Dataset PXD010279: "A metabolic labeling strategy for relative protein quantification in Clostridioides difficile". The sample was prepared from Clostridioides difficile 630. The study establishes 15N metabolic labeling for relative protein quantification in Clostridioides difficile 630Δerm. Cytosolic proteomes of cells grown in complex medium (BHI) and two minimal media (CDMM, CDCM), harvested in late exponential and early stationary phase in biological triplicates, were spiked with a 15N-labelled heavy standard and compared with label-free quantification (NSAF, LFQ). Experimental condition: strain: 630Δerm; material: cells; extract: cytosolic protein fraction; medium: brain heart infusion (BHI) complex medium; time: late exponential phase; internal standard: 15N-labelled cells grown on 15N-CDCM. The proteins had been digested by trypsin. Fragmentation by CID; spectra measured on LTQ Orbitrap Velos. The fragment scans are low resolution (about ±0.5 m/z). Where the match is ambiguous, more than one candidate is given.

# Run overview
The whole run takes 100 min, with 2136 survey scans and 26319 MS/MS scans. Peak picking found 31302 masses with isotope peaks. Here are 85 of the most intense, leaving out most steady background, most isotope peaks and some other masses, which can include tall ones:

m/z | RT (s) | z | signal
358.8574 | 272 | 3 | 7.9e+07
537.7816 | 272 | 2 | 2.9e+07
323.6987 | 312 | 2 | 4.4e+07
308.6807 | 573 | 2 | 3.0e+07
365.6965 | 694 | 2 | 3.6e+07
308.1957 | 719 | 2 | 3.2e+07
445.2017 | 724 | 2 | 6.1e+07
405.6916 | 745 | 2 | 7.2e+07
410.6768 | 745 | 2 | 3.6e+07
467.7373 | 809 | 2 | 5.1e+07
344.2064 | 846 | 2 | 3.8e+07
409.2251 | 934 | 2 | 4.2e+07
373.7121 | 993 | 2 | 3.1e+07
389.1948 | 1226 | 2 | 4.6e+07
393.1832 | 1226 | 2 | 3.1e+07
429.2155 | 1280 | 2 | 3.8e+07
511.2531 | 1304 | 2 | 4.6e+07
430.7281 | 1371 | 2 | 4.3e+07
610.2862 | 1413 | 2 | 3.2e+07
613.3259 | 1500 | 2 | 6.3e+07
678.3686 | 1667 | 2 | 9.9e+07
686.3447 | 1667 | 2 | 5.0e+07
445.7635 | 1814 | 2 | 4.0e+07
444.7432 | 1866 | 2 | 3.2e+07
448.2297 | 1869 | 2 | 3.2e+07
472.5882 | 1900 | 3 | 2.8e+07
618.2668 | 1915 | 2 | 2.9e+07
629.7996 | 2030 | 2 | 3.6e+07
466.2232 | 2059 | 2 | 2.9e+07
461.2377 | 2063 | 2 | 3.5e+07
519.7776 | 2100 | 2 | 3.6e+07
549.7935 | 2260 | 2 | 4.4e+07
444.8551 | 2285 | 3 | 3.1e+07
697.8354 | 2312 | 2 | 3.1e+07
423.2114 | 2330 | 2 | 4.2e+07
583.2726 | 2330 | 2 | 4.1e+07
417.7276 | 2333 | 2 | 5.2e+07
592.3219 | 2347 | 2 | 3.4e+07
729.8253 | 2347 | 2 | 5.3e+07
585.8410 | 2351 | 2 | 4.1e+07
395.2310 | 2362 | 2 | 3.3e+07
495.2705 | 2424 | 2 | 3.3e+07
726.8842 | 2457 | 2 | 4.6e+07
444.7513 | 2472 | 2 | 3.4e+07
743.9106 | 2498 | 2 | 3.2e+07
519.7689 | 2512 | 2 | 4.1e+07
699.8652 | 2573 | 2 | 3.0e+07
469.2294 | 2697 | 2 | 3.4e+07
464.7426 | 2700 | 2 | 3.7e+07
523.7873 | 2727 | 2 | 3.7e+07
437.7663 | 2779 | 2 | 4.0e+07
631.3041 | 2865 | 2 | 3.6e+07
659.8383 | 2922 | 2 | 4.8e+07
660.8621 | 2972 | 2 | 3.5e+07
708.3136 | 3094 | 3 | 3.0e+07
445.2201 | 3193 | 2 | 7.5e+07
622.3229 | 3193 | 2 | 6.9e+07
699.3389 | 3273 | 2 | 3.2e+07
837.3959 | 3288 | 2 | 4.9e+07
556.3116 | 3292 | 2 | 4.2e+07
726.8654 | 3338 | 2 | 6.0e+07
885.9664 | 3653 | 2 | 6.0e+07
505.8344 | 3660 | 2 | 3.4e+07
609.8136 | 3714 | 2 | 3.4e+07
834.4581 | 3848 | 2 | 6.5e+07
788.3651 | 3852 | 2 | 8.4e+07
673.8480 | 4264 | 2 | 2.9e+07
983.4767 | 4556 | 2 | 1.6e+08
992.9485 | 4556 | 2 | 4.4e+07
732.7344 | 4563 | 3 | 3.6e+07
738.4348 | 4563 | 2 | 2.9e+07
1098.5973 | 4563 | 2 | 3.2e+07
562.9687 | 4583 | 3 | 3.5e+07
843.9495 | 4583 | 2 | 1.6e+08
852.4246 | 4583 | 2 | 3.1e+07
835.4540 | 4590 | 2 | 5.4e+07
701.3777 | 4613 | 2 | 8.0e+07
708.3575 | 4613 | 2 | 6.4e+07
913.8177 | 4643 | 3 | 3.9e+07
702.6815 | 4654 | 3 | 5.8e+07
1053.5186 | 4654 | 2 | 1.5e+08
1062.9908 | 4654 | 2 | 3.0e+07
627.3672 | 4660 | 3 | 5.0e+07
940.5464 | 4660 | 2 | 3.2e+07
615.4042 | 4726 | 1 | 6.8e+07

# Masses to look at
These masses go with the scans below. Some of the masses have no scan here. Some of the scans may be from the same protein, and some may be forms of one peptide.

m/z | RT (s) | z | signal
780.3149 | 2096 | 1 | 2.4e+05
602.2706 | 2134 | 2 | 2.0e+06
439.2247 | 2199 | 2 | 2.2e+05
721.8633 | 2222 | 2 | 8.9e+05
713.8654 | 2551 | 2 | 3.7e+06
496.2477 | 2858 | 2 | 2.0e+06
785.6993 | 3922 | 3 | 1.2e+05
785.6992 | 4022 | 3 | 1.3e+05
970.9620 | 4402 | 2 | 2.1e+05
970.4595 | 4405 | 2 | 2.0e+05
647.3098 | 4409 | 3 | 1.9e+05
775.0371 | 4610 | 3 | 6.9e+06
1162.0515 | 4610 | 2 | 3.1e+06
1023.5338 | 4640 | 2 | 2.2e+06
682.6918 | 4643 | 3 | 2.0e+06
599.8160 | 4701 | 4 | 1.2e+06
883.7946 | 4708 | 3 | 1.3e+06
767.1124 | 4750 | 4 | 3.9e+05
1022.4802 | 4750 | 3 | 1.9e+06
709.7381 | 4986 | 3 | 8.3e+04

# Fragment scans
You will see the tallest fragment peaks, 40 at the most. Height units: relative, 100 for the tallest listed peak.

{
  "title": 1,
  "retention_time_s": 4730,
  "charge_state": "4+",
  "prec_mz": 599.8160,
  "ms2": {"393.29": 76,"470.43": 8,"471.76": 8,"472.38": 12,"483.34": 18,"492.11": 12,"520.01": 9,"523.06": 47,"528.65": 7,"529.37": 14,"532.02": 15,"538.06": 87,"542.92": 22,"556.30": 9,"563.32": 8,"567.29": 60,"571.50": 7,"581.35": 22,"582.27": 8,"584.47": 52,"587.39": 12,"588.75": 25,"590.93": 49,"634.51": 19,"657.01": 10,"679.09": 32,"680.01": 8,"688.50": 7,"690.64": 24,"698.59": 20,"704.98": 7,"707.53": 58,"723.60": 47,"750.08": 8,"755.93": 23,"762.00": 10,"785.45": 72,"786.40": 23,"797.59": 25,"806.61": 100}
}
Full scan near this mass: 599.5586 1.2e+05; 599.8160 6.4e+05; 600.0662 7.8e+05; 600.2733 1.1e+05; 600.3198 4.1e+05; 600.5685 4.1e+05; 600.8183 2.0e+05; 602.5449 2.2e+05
What it could be:
* LPVYFHGRPGGMTPTPAEIVEK | fairly high, 90%
From: Ferredoxin/flavodoxin oxidoreductase,alpha subunit (CD630_01160, Q18CK8)
Interpreted peaks: {"y7++": 393.29, "b15+++": 538.06, "y10++": 542.92, "y6+": 688.50, "b13-H2O++": 698.59, "y14-H2O++": 704.98, "b13++": 707.53, "b14++": 755.93, "y21+++": 762.00, "y7+": 785.45, "y7+ M+1": 786.40, "b15-H2O++": 797.59, "b15++": 806.61}

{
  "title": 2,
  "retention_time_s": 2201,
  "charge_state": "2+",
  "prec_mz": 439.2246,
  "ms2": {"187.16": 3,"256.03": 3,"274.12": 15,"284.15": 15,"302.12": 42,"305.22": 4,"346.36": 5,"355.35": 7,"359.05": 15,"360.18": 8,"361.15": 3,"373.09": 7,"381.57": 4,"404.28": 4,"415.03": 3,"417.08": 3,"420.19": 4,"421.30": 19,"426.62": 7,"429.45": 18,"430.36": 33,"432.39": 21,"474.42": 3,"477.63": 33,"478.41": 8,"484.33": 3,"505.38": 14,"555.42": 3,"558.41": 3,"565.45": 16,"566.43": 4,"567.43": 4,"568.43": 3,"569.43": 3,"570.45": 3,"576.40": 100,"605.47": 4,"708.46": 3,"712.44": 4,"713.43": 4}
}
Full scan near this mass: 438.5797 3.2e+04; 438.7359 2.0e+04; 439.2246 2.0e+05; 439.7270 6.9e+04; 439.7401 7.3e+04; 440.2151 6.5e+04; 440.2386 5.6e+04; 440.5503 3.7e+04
What it could be:
* DWATVGTK | high, 99%
From: Ferredoxin/flavodoxin oxidoreductase,alpha subunit (CD630_01160, Q18CK8)
Interpreted peaks: {"a2+": 274.12, "b2-H2O+": 284.15, "b2+": 302.12, "y3+": 305.22, "b3+": 373.09, "y4+": 404.28, "p-H2O++": 430.36, "y5+": 505.38, "y6-H2O+": 558.41, "y6+": 576.40, "b7-H2O+": 713.43}

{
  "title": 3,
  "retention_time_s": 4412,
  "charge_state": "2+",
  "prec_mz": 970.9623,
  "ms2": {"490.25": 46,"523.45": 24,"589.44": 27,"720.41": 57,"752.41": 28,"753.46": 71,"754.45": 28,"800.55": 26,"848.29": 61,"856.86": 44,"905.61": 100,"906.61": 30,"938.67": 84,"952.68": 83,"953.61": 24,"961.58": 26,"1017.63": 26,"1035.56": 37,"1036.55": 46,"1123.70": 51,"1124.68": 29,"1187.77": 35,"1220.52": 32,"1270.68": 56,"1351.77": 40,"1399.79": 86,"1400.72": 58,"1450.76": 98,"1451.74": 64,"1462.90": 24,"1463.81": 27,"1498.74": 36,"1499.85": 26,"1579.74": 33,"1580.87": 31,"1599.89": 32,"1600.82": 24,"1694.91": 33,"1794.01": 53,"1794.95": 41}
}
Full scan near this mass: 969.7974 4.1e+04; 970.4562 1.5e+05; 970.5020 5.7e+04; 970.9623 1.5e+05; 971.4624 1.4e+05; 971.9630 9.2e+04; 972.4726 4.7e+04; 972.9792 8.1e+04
What it could be:
* NILTVEM[+15.9949]SMGQMVEDVK picked at isotope +1 | high, 99%
From: Ferredoxin/flavodoxin oxidoreductase,alpha subunit (CD630_01160, Q18CK8)
Interpreted peaks: {"y4+": 490.25, "b5-H2O+": 523.45, "y5+": 589.44, "y6+": 720.41, "b7-NH3+ or y14++": 800.55, "y7+": 848.29, "y15++": 856.86, "y8+": 905.61, "y8+ M+1": 906.61, "p-H2O++": 961.58, "b9-H2O+": 1017.63, "b9+": 1035.56, "y9+": 1036.55, "y10+": 1123.70, "y10+ M+1": 1124.68, "b11+": 1220.52, "y11+": 1270.68, "b12+": 1351.77, "y12+": 1399.79, "y12+ M+1": 1400.72, "b13+": 1450.76, "b13+ M+1": 1451.74, "y13+": 1498.74, "y13+ M+1": 1499.85, "b14+": 1579.74, "b14+ M+1": 1580.87, "y14+": 1599.89, "y14+ M+1": 1600.82, "b15+": 1694.91, "b16+": 1794.01, "b16+ M+1": 1794.95}

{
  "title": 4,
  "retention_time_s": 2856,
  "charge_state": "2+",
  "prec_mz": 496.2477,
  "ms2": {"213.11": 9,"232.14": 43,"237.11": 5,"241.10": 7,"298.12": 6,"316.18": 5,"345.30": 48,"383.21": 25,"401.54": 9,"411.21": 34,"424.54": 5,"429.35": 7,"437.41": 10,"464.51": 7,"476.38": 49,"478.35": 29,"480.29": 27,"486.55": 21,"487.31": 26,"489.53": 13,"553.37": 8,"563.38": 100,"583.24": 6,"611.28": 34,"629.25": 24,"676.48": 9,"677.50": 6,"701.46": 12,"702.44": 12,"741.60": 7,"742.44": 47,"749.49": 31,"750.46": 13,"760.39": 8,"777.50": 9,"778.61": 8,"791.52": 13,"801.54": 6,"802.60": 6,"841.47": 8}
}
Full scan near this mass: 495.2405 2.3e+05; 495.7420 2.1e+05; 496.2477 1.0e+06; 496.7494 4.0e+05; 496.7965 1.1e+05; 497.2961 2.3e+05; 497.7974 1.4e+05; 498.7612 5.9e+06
What it could be:
* EADLSMLGR | high, 99%
From: Chaperonin GroEL (groEL, Q18CT5)
Interpreted peaks: {"y2+": 232.14, "b3-H2O+": 298.12, "b3+": 316.18, "y3+": 345.30, "b4-H2O+": 411.21, "b4+": 429.35, "y4+": 476.38, "p-H2O++": 487.31, "y5+": 563.38, "b6-H2O+": 629.25, "y6+": 676.48, "b7-H2O+": 742.44, "b7+": 760.39, "y7+": 791.52}

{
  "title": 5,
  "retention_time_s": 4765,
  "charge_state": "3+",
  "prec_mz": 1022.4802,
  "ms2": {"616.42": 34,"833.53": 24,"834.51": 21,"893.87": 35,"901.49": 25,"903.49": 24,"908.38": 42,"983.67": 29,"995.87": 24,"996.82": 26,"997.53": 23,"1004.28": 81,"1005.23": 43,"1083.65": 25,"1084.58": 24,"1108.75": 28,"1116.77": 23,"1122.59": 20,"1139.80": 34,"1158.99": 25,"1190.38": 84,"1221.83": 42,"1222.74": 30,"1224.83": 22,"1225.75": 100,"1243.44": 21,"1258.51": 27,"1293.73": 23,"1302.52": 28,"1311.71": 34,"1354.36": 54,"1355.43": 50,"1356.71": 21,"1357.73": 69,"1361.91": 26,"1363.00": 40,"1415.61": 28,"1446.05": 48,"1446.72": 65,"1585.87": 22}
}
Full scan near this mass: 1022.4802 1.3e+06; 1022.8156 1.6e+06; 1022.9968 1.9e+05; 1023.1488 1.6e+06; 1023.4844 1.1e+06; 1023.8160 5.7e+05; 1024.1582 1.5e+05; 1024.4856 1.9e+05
What it could be:
* TPVFAPATVQEAVDMIM[+15.9949]EAFDVADYYR | very low, 35%
* TPVFAPATVQEAVDM[+15.9949]IMEAFDVADYYR | very low, 25%
Positional isomers that this scan does not fully resolve.
From: Ferredoxin/flavodoxin oxidoreductase,alpha subunit (CD630_01160, Q18CK8), if the peptide is right
Interpreted peaks under the best match: {"y4+": 616.42, "y7+": 901.49, "b22++": 1190.38, "b23++": 1225.75, "b13-H2O+": 1293.73, "b13+": 1311.71, "b26++": 1446.05}

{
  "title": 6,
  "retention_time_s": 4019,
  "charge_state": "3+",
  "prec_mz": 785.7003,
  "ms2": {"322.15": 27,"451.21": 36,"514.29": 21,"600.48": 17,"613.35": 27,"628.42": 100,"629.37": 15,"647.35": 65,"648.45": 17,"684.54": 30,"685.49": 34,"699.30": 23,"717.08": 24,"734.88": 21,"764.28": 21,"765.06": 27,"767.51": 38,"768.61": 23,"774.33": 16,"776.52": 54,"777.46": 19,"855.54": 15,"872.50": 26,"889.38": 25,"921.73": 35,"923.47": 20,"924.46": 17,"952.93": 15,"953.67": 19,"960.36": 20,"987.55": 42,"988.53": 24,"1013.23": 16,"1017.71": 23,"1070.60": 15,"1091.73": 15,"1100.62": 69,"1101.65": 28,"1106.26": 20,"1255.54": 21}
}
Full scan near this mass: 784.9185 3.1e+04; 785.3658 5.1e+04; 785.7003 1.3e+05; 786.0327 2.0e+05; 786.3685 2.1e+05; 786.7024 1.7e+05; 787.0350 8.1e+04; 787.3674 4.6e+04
What it could be:
* SPVMVVADGMIGQM[+15.9949]M[+15.9949]EPVEFR | high, 99%
From: Ferredoxin/flavodoxin oxidoreductase,alpha subunit (CD630_01160, Q18CK8)
Interpreted peaks: {"y2+": 322.15, "y3+": 451.21, "b5+": 514.29, "b6+": 613.35, "y10++": 628.42, "y5+": 647.35, "y5+ M+1": 648.45, "y11++ or b7+": 684.54, "b14++": 717.08, "y6+": 776.52, "y6+ M+1": 777.46, "y16++": 921.73, "y7+": 923.47, "b18++": 952.93, "b10+": 987.55, "b10+ M+1": 988.53, "b19++": 1017.71, "y8+": 1070.60, "b11+": 1100.62, "b11+ M+1": 1101.65, "y10+": 1255.54}

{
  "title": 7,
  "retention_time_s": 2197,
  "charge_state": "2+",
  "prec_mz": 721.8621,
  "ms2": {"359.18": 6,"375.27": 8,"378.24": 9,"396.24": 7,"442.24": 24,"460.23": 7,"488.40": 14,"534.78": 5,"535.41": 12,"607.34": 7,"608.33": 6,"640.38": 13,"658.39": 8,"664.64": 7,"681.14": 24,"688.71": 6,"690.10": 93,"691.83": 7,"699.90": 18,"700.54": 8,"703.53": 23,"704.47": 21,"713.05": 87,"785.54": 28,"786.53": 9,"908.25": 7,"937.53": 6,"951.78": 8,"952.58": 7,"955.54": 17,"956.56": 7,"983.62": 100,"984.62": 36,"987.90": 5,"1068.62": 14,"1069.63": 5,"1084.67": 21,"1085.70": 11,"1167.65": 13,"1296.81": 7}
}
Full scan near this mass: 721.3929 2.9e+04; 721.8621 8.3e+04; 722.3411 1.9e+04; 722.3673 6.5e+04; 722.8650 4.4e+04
What it could be:
* PGGM[+15.9949]TPTPAEIVEK | fairly high, 90%
* P[+15.9949]GGMTPTPAEIVEK | very low, 10%
Positional isomers that this scan does not fully resolve.
From: Ferredoxin/flavodoxin oxidoreductase,alpha subunit (CD630_01160, Q18CK8)
Interpreted peaks under the best match: {"b4+": 359.18, "y3+": 375.27, "b5-H2O+": 442.24, "b5+": 460.23, "y4+": 488.40, "b7-H2O+": 640.38, "b7+": 658.39, "p-H2O++": 713.05, "y7+": 785.54, "y7+ M+1": 786.53, "b10-H2O+": 937.53, "b10+": 955.54, "b10+ M+1": 956.56, "y9+": 983.62, "y9+ M+1": 984.62, "b11+": 1068.62, "b11+ M+1": 1069.63, "y10+": 1084.67, "y10+ M+1": 1085.70, "b12+": 1167.65, "b13+": 1296.81}

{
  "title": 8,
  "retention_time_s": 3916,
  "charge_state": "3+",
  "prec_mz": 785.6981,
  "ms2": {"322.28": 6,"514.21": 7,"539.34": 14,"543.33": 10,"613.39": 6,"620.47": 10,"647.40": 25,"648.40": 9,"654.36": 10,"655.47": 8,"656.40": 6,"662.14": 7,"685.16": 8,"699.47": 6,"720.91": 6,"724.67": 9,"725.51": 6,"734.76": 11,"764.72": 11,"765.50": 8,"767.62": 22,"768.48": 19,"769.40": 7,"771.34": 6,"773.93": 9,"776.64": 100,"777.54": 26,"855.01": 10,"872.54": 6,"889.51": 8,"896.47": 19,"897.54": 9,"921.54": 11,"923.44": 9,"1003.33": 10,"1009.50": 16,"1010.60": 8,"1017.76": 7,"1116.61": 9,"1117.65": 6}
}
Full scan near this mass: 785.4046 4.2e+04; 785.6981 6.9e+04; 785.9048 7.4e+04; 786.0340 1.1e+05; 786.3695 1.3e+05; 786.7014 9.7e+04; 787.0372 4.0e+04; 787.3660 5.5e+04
What it could be:
* SPVMVVADGM[+15.9949]IGQMM[+15.9949]EPVEFR | low, 50%
* SPVMVVADGM[+15.9949]IGQM[+15.9949]MEPVEFR | very low, 35%
Positional isomers that this scan does not fully resolve.
From: Ferredoxin/flavodoxin oxidoreductase,alpha subunit (CD630_01160, Q18CK8), if the peptide is right
Interpreted peaks under the best match: {"y2+": 322.28, "b5+": 514.21, "b6+": 613.39, "y10++": 620.47, "y5+": 647.40, "y5+ M+1": 648.40, "y6+": 776.64, "y6+ M+1": 777.54, "b16++": 855.01, "y16++": 921.54, "y7+": 923.44, "b19++": 1017.76, "b11+": 1116.61, "b11+ M+1": 1117.65}

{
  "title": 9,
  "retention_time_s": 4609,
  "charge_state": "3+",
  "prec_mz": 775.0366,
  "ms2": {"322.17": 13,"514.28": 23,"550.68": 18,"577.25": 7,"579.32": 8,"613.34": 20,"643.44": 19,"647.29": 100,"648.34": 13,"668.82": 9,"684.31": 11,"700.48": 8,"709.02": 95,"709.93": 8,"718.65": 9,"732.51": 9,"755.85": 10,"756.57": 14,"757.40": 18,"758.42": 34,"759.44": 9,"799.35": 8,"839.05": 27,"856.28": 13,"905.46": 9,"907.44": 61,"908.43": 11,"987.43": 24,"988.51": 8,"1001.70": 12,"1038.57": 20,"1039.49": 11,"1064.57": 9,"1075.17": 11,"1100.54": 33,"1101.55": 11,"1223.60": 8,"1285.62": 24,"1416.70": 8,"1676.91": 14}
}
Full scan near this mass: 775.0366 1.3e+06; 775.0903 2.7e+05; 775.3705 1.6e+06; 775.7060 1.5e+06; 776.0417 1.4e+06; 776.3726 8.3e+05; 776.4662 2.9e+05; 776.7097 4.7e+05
Relative to scan 6, the neutral mass is about 31.99 Da lighter. Recurring here: scan 6's b5+, b6+, b10+, b11+, y2+ and y5+. Shifted by that mass, divided by the ion's charge: scan 6's b19++ to 1001.70, y8+ to 1038.57, y10+ to 1223.60, y16++ to 905.46.
What it could be:
* SPVMVVADGMIGQMMEPVEFR | high, 99%
From: Ferredoxin/flavodoxin oxidoreductase,alpha subunit (CD630_01160, Q18CK8)
Interpreted peaks: {"y2+": 322.17, "b5+": 514.28, "b11++": 550.68, "b12++": 579.32, "b6+": 613.34, "b13++": 643.44, "y5+": 647.29, "y5+ M+1": 648.34, "y11++": 668.82, "b7+": 684.31, "b14++": 709.02, "y6-H2O+": 758.42, "y6-H2O+ M+1": 759.44, "b8+": 799.35, "b16++": 839.05, "b9+ or y15++": 856.28, "y16++": 905.46, "y7+": 907.44, "y7+ M+1": 908.43, "b10+": 987.43, "b10+ M+1": 988.51, "b19++": 1001.70, "y8+": 1038.57, "y8+ M+1": 1039.49, "b20++": 1075.17, "b11+": 1100.54, "b11+ M+1": 1101.55, "y10+": 1223.60, "b13+": 1285.62, "b14+": 1416.70}

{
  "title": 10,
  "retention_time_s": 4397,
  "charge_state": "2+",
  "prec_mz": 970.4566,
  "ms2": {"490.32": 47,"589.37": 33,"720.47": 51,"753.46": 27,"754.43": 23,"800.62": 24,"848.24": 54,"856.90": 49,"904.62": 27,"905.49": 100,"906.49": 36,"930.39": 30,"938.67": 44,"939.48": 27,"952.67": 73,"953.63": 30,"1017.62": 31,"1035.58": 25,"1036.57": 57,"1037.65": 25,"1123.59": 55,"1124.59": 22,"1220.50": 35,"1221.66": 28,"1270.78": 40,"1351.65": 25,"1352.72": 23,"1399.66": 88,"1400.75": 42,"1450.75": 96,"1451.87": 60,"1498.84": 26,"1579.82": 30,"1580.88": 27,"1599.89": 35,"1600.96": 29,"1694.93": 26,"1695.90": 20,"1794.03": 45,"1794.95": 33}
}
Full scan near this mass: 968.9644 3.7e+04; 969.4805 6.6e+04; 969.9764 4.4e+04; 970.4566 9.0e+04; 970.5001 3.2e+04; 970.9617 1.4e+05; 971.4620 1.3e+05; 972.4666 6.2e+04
What it could be:
* NILTVEM[+15.9949]SMGQMVEDVK | fairly high, 90%
From: Ferredoxin/flavodoxin oxidoreductase,alpha subunit (CD630_01160, Q18CK8)
Interpreted peaks: {"y4+": 490.32, "y5+": 589.37, "y6+": 720.47, "y14++": 800.62, "y15++": 856.90, "b8+ or y16-H2O++": 904.62, "y8+": 905.49, "y8+ M+1": 906.49, "b9+": 1035.58, "y9+": 1036.57, "y9+ M+1": 1037.65, "y10+": 1123.59, "y10+ M+1": 1124.59, "b11+": 1220.50, "b11+ M+1": 1221.66, "y11+": 1270.78, "b12+": 1351.65, "b12+ M+1": 1352.72, "y12+": 1399.66, "y12+ M+1": 1400.75, "b13+": 1450.75, "b13+ M+1": 1451.87, "y13+": 1498.84, "b14+": 1579.82, "b14+ M+1": 1580.88, "y14+": 1599.89, "y14+ M+1": 1600.96, "b15+ or y15-H2O+": 1694.93, "b16+": 1794.03, "b16+ M+1": 1794.95}

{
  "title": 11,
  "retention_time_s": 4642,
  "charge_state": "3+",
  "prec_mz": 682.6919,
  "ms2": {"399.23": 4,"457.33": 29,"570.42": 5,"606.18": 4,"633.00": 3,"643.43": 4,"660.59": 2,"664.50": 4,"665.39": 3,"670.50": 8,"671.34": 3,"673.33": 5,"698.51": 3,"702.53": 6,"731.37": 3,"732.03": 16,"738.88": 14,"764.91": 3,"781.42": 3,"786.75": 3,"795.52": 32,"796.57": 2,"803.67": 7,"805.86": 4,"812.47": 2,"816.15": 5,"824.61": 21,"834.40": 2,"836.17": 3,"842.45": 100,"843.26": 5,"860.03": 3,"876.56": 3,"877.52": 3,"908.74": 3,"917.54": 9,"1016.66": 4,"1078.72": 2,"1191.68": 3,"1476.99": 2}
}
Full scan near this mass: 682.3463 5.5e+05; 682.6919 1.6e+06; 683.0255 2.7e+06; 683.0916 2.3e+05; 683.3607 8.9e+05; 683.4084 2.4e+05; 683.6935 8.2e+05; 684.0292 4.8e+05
What it could be:
* VLWPFPFEAFNQIPNAR | high, 99%
From: Ferredoxin/flavodoxin oxidoreductase,alpha subunit (CD630_01160, Q18CK8)
Interpreted peaks: {"b3+": 399.23, "y4+": 457.33, "y5+": 570.42, "b5+": 643.43, "y6+": 698.51, "y12++": 702.53, "b12++": 738.88, "b13++": 795.52, "y7+": 812.47, "y14++": 824.61, "y15++": 917.54, "b8+": 1016.66}

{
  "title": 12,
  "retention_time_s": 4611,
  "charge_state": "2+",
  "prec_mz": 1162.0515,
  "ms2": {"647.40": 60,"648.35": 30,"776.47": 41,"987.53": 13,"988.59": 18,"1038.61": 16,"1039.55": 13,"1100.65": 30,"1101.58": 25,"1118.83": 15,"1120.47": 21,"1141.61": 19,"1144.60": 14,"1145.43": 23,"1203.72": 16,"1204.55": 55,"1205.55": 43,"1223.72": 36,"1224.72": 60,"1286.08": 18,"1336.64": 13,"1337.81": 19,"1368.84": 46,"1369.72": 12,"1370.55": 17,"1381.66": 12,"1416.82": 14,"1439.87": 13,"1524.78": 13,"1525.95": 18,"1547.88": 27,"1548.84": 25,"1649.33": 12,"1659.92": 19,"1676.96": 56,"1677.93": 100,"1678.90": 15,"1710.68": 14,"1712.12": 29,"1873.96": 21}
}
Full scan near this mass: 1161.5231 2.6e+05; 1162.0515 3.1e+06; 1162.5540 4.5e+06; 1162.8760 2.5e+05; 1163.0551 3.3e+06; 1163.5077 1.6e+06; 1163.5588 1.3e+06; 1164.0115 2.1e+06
The same neutral mass as scan 9, in a different charge state and at about the same time. The peaks in common include scan 9's b10+, b11+, b14+, y5+, y8+ and y10+.
What it could be:
* SPVMVVADGMIGQMMEPVEFR | fairly high, 90%
From: Ferredoxin/flavodoxin oxidoreductase,alpha subunit (CD630_01160, Q18CK8)
Interpreted peaks: {"y5+": 647.40, "y5+ M+1": 648.35, "y6+": 776.47, "b10+": 987.53, "y8+": 1038.61, "y8+ M+1": 1039.55, "b11+": 1100.65, "b11+ M+1": 1101.58, "y20++": 1118.83, "y10+": 1223.72, "y11+": 1336.64, "b14+": 1416.82, "y13+": 1524.78, "b15+": 1547.88, "b15+ M+1": 1548.84, "b16-NH3+": 1659.92, "b16+": 1676.96, "y15+": 1710.68}

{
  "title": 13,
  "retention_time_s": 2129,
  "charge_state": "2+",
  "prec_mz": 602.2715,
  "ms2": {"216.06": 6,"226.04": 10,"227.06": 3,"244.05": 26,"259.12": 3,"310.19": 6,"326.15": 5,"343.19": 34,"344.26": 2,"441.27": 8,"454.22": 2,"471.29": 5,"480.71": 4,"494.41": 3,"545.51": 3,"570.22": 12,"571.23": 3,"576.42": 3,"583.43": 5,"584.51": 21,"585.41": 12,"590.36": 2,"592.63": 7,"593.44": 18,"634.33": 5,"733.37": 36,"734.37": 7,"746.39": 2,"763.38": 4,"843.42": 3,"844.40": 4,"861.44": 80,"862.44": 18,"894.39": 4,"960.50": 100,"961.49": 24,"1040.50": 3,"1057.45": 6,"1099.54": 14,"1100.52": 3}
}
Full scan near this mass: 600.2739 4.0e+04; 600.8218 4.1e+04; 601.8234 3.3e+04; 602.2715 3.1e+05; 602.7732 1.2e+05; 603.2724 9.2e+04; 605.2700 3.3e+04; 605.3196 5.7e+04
What it could be:
* NEVQYEMYK | high, 99%
From: Ferredoxin/flavodoxin oxidoreductase,alpha subunit (CD630_01160, Q18CK8)
Interpreted peaks: {"a2+": 216.06, "b2-H2O+": 226.04, "b2+": 244.05, "y2+": 310.19, "b3-NH3+": 326.15, "b3+": 343.19, "y3+": 441.27, "b4-NH3+": 454.22, "b4+": 471.29, "y7++": 480.71, "y8++": 545.51, "y4+": 570.22, "y4+ M+1": 571.23, "p-H2O++": 593.44, "b5+": 634.33, "y5+": 733.37, "y5+ M+1": 734.37, "b6-NH3+": 746.39, "b6+": 763.38, "y6-H2O+": 843.42, "y6-NH3+": 844.40, "y6+": 861.44, "y6+ M+1": 862.44, "b7+": 894.39, "y7+": 960.50, "y7+ M+1": 961.49, "b8-NH3+": 1040.50, "b8+": 1057.45}

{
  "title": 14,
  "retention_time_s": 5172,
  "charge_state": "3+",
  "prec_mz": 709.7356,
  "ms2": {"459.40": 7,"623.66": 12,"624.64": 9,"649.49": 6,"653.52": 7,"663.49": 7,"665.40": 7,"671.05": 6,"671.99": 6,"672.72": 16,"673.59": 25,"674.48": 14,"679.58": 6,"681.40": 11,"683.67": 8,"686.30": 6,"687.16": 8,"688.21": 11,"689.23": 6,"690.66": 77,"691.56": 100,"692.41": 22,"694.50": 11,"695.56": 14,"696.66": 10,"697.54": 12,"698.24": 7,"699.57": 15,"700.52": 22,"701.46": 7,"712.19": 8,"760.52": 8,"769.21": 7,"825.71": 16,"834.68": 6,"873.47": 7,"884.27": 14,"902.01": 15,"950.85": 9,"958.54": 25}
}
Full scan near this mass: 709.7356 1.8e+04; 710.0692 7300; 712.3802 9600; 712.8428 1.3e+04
What it could be:
* LLIIAEDVEGEALSTLVVNK picked at isotope +1 | fairly high, 85%
From: Chaperonin GroEL (groEL, Q18CT5)
Interpreted peaks: {"y4+": 459.40, "b6+": 653.52, "y6+": 673.59, "y6+ M+1": 674.48, "y7+": 760.52, "b16-H2O++": 825.71, "b16++": 834.68, "y8+": 873.47, "b17++": 884.27, "y18++": 950.85}

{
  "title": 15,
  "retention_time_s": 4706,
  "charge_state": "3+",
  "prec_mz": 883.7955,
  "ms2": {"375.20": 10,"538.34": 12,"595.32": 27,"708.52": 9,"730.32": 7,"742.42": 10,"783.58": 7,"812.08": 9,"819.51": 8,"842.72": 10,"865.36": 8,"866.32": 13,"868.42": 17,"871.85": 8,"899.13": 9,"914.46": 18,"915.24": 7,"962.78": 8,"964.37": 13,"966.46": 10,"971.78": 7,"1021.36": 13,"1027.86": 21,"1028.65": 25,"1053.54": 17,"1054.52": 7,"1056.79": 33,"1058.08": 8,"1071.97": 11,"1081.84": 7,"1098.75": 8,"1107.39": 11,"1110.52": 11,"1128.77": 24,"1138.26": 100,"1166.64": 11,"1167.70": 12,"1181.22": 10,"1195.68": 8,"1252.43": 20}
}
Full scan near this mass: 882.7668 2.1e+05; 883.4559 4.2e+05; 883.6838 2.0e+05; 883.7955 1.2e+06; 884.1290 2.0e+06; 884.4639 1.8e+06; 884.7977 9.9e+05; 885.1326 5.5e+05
What it could be:
* EMLQDIAILTGAQVISEELGYDLK | high, 99%
From: Chaperonin GroEL (groEL, Q18CT5)
Interpreted peaks: {"y3+": 375.20, "y4+": 538.34, "y5+": 595.32, "y6+": 708.52, "b6+": 730.32, "b14++": 742.42, "y15++": 812.08, "y7-H2O+": 819.51, "b16++": 842.72, "y16++": 868.42, "b8+": 914.46, "b18-H2O++": 962.78, "y8+": 966.46, "b18++": 971.78, "y9+": 1053.54, "y9+ M+1": 1054.52, "b20++": 1056.79, "b10-H2O+": 1110.52, "b10+": 1128.77, "b21++": 1138.26, "y10+": 1166.64, "b11-H2O+": 1167.70}

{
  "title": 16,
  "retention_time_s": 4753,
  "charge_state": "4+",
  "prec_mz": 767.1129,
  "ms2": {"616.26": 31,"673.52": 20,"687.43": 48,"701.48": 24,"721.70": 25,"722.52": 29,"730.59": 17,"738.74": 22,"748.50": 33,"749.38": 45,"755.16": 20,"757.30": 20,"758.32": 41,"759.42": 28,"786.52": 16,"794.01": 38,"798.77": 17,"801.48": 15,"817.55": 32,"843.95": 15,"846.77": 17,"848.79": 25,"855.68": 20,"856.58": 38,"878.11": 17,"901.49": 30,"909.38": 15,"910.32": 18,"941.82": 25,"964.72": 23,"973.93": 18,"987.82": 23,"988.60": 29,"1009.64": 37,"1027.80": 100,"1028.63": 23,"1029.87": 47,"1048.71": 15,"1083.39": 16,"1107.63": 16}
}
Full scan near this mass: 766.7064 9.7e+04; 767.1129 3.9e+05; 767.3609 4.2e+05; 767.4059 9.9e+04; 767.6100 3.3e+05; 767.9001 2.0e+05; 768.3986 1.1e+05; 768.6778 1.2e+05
What it could be:
* TPVFAPATVQEAVDM[+15.9949]IMEAFDVADYYR | medium, 75%
* TPVFAPATVQEAVDMIM[+15.9949]EAFDVADYYR | very low, 10%
Positional isomers that this scan does not fully resolve.
From: Ferredoxin/flavodoxin oxidoreductase,alpha subunit (CD630_01160, Q18CK8)
Interpreted peaks under the best match: {"y4+": 616.26, "y5+": 687.43, "y6+": 786.52, "b16++": 843.95, "y14++": 878.11, "y7+": 901.49, "b18++": 973.93, "b19++": 1009.64, "y17++": 1027.80, "y8+": 1048.71}

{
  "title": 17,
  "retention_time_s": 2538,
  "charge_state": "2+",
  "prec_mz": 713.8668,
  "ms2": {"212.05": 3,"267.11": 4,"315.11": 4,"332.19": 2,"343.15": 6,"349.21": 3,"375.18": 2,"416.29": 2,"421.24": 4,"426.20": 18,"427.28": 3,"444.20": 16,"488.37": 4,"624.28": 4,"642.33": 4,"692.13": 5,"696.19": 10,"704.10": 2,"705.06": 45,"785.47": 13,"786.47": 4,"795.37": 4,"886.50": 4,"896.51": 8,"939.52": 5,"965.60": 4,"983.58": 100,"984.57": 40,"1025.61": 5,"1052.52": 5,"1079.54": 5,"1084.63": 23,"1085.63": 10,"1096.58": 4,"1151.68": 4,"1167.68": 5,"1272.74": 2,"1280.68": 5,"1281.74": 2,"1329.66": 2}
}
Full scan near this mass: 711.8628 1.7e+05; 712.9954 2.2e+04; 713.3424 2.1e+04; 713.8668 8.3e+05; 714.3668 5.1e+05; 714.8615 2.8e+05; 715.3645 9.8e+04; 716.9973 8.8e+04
Relative to scan 7, the neutral mass is about 15.99 Da lighter. Shared peaks include that scan's y3+, y4+, y7+, y9+ and y10+. Shifted by that mass: that scan's b4+ to 343.15, b5+ to 444.20, b7+ to 642.33, b10+ to 939.52, b11+ to 1052.52.
What it could be:
* PGGMTPTPAEIVEK | high, 99%
From: Ferredoxin/flavodoxin oxidoreductase,alpha subunit (CD630_01160, Q18CK8)
Interpreted peaks: {"b3+": 212.05, "a4+": 315.11, "b4+": 343.15, "y3+": 375.18, "a5+": 416.29, "b5-H2O+": 426.20, "b5-H2O+ M+1": 427.28, "b5+": 444.20, "y4+": 488.37, "b7-H2O+": 624.28, "b7+": 642.33, "p-H2O++": 705.06, "y7+": 785.47, "y7+ M+1": 786.47, "y8+": 886.50, "b10+": 939.52, "y9-H2O+": 965.60, "y9+": 983.58, "y9+ M+1": 984.57, "b11+": 1052.52, "y10+": 1084.63, "y10+ M+1": 1085.63, "b12+": 1151.68, "y12+": 1272.74, "b13+": 1280.68, "b13+ M+1": 1281.74, "y13+": 1329.66}

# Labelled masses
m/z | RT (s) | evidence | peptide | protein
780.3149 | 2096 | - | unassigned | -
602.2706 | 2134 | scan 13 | NEVQYEMYK | Ferredoxin/flavodoxin oxidoreductase,alpha subunit (Q18CK8)
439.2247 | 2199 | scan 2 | DWATVGTK | Ferredoxin/flavodoxin oxidoreductase,alpha subunit (Q18CK8)
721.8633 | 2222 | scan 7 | PGGM[+15.9949]TPTPAEIVEK (site uncertain) | Ferredoxin/flavodoxin oxidoreductase,alpha subunit (Q18CK8)
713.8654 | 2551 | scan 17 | PGGMTPTPAEIVEK | Ferredoxin/flavodoxin oxidoreductase,alpha subunit (Q18CK8)
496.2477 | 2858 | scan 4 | EADLSMLGR | groEL
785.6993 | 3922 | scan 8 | SPVMVVADGM[+15.9949]IGQMM[+15.9949]EPVEFR (only a guess) | Ferredoxin/flavodoxin oxidoreductase,alpha subunit (Q18CK8), if the peptide is right
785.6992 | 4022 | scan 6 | SPVMVVADGMIGQM[+15.9949]M[+15.9949]EPVEFR | Ferredoxin/flavodoxin oxidoreductase,alpha subunit (Q18CK8)
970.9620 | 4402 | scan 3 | NILTVEM[+15.9949]SMGQMVEDVK picked at isotope +1 | Ferredoxin/flavodoxin oxidoreductase,alpha subunit (Q18CK8)
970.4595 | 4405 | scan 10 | NILTVEM[+15.9949]SMGQMVEDVK | Ferredoxin/flavodoxin oxidoreductase,alpha subunit (Q18CK8)
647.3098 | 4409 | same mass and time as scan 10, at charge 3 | NILTVEM[+15.9949]SMGQMVEDVK | Ferredoxin/flavodoxin oxidoreductase,alpha subunit (Q18CK8)
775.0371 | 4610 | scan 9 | SPVMVVADGMIGQMMEPVEFR | Ferredoxin/flavodoxin oxidoreductase,alpha subunit (Q18CK8)
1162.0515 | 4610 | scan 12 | SPVMVVADGMIGQMMEPVEFR | Ferredoxin/flavodoxin oxidoreductase,alpha subunit (Q18CK8)
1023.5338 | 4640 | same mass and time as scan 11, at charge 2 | VLWPFPFEAFNQIPNAR | Ferredoxin/flavodoxin oxidoreductase,alpha subunit (Q18CK8)
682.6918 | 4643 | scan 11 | VLWPFPFEAFNQIPNAR | Ferredoxin/flavodoxin oxidoreductase,alpha subunit (Q18CK8)
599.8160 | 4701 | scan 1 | LPVYFHGRPGGMTPTPAEIVEK | Ferredoxin/flavodoxin oxidoreductase,alpha subunit (Q18CK8)
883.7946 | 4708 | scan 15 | EMLQDIAILTGAQVISEELGYDLK | groEL
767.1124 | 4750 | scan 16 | TPVFAPATVQEAVDM[+15.9949]IMEAFDVADYYR (site uncertain) | Ferredoxin/flavodoxin oxidoreductase,alpha subunit (Q18CK8)
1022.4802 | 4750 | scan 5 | TPVFAPATVQEAVDMIM[+15.9949]EAFDVADYYR (only a guess) | Ferredoxin/flavodoxin oxidoreductase,alpha subunit (Q18CK8), if the peptide is right
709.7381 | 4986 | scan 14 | LLIIAEDVEGEALSTLVVNK picked at isotope +1 | groEL

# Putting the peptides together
- Scans 1, 2, 3, 6, 7, 9, 10, 11, 12, 13, 16 and 17: 8 peptides of Ferredoxin/flavodoxin oxidoreductase,alpha subunit (CD630_01160, Q18CK8). These scans cover residues 135-182, 194-201, 236-244, 283-316 and 323-344 of its 359 residues. Scans 5 and 8 may belong here too.
- Scans 4, 14 and 15: 3 peptides of Chaperonin GroEL (groEL, Q18CT5). These scans cover residues 245-264 and 285-317 of its 542 residues.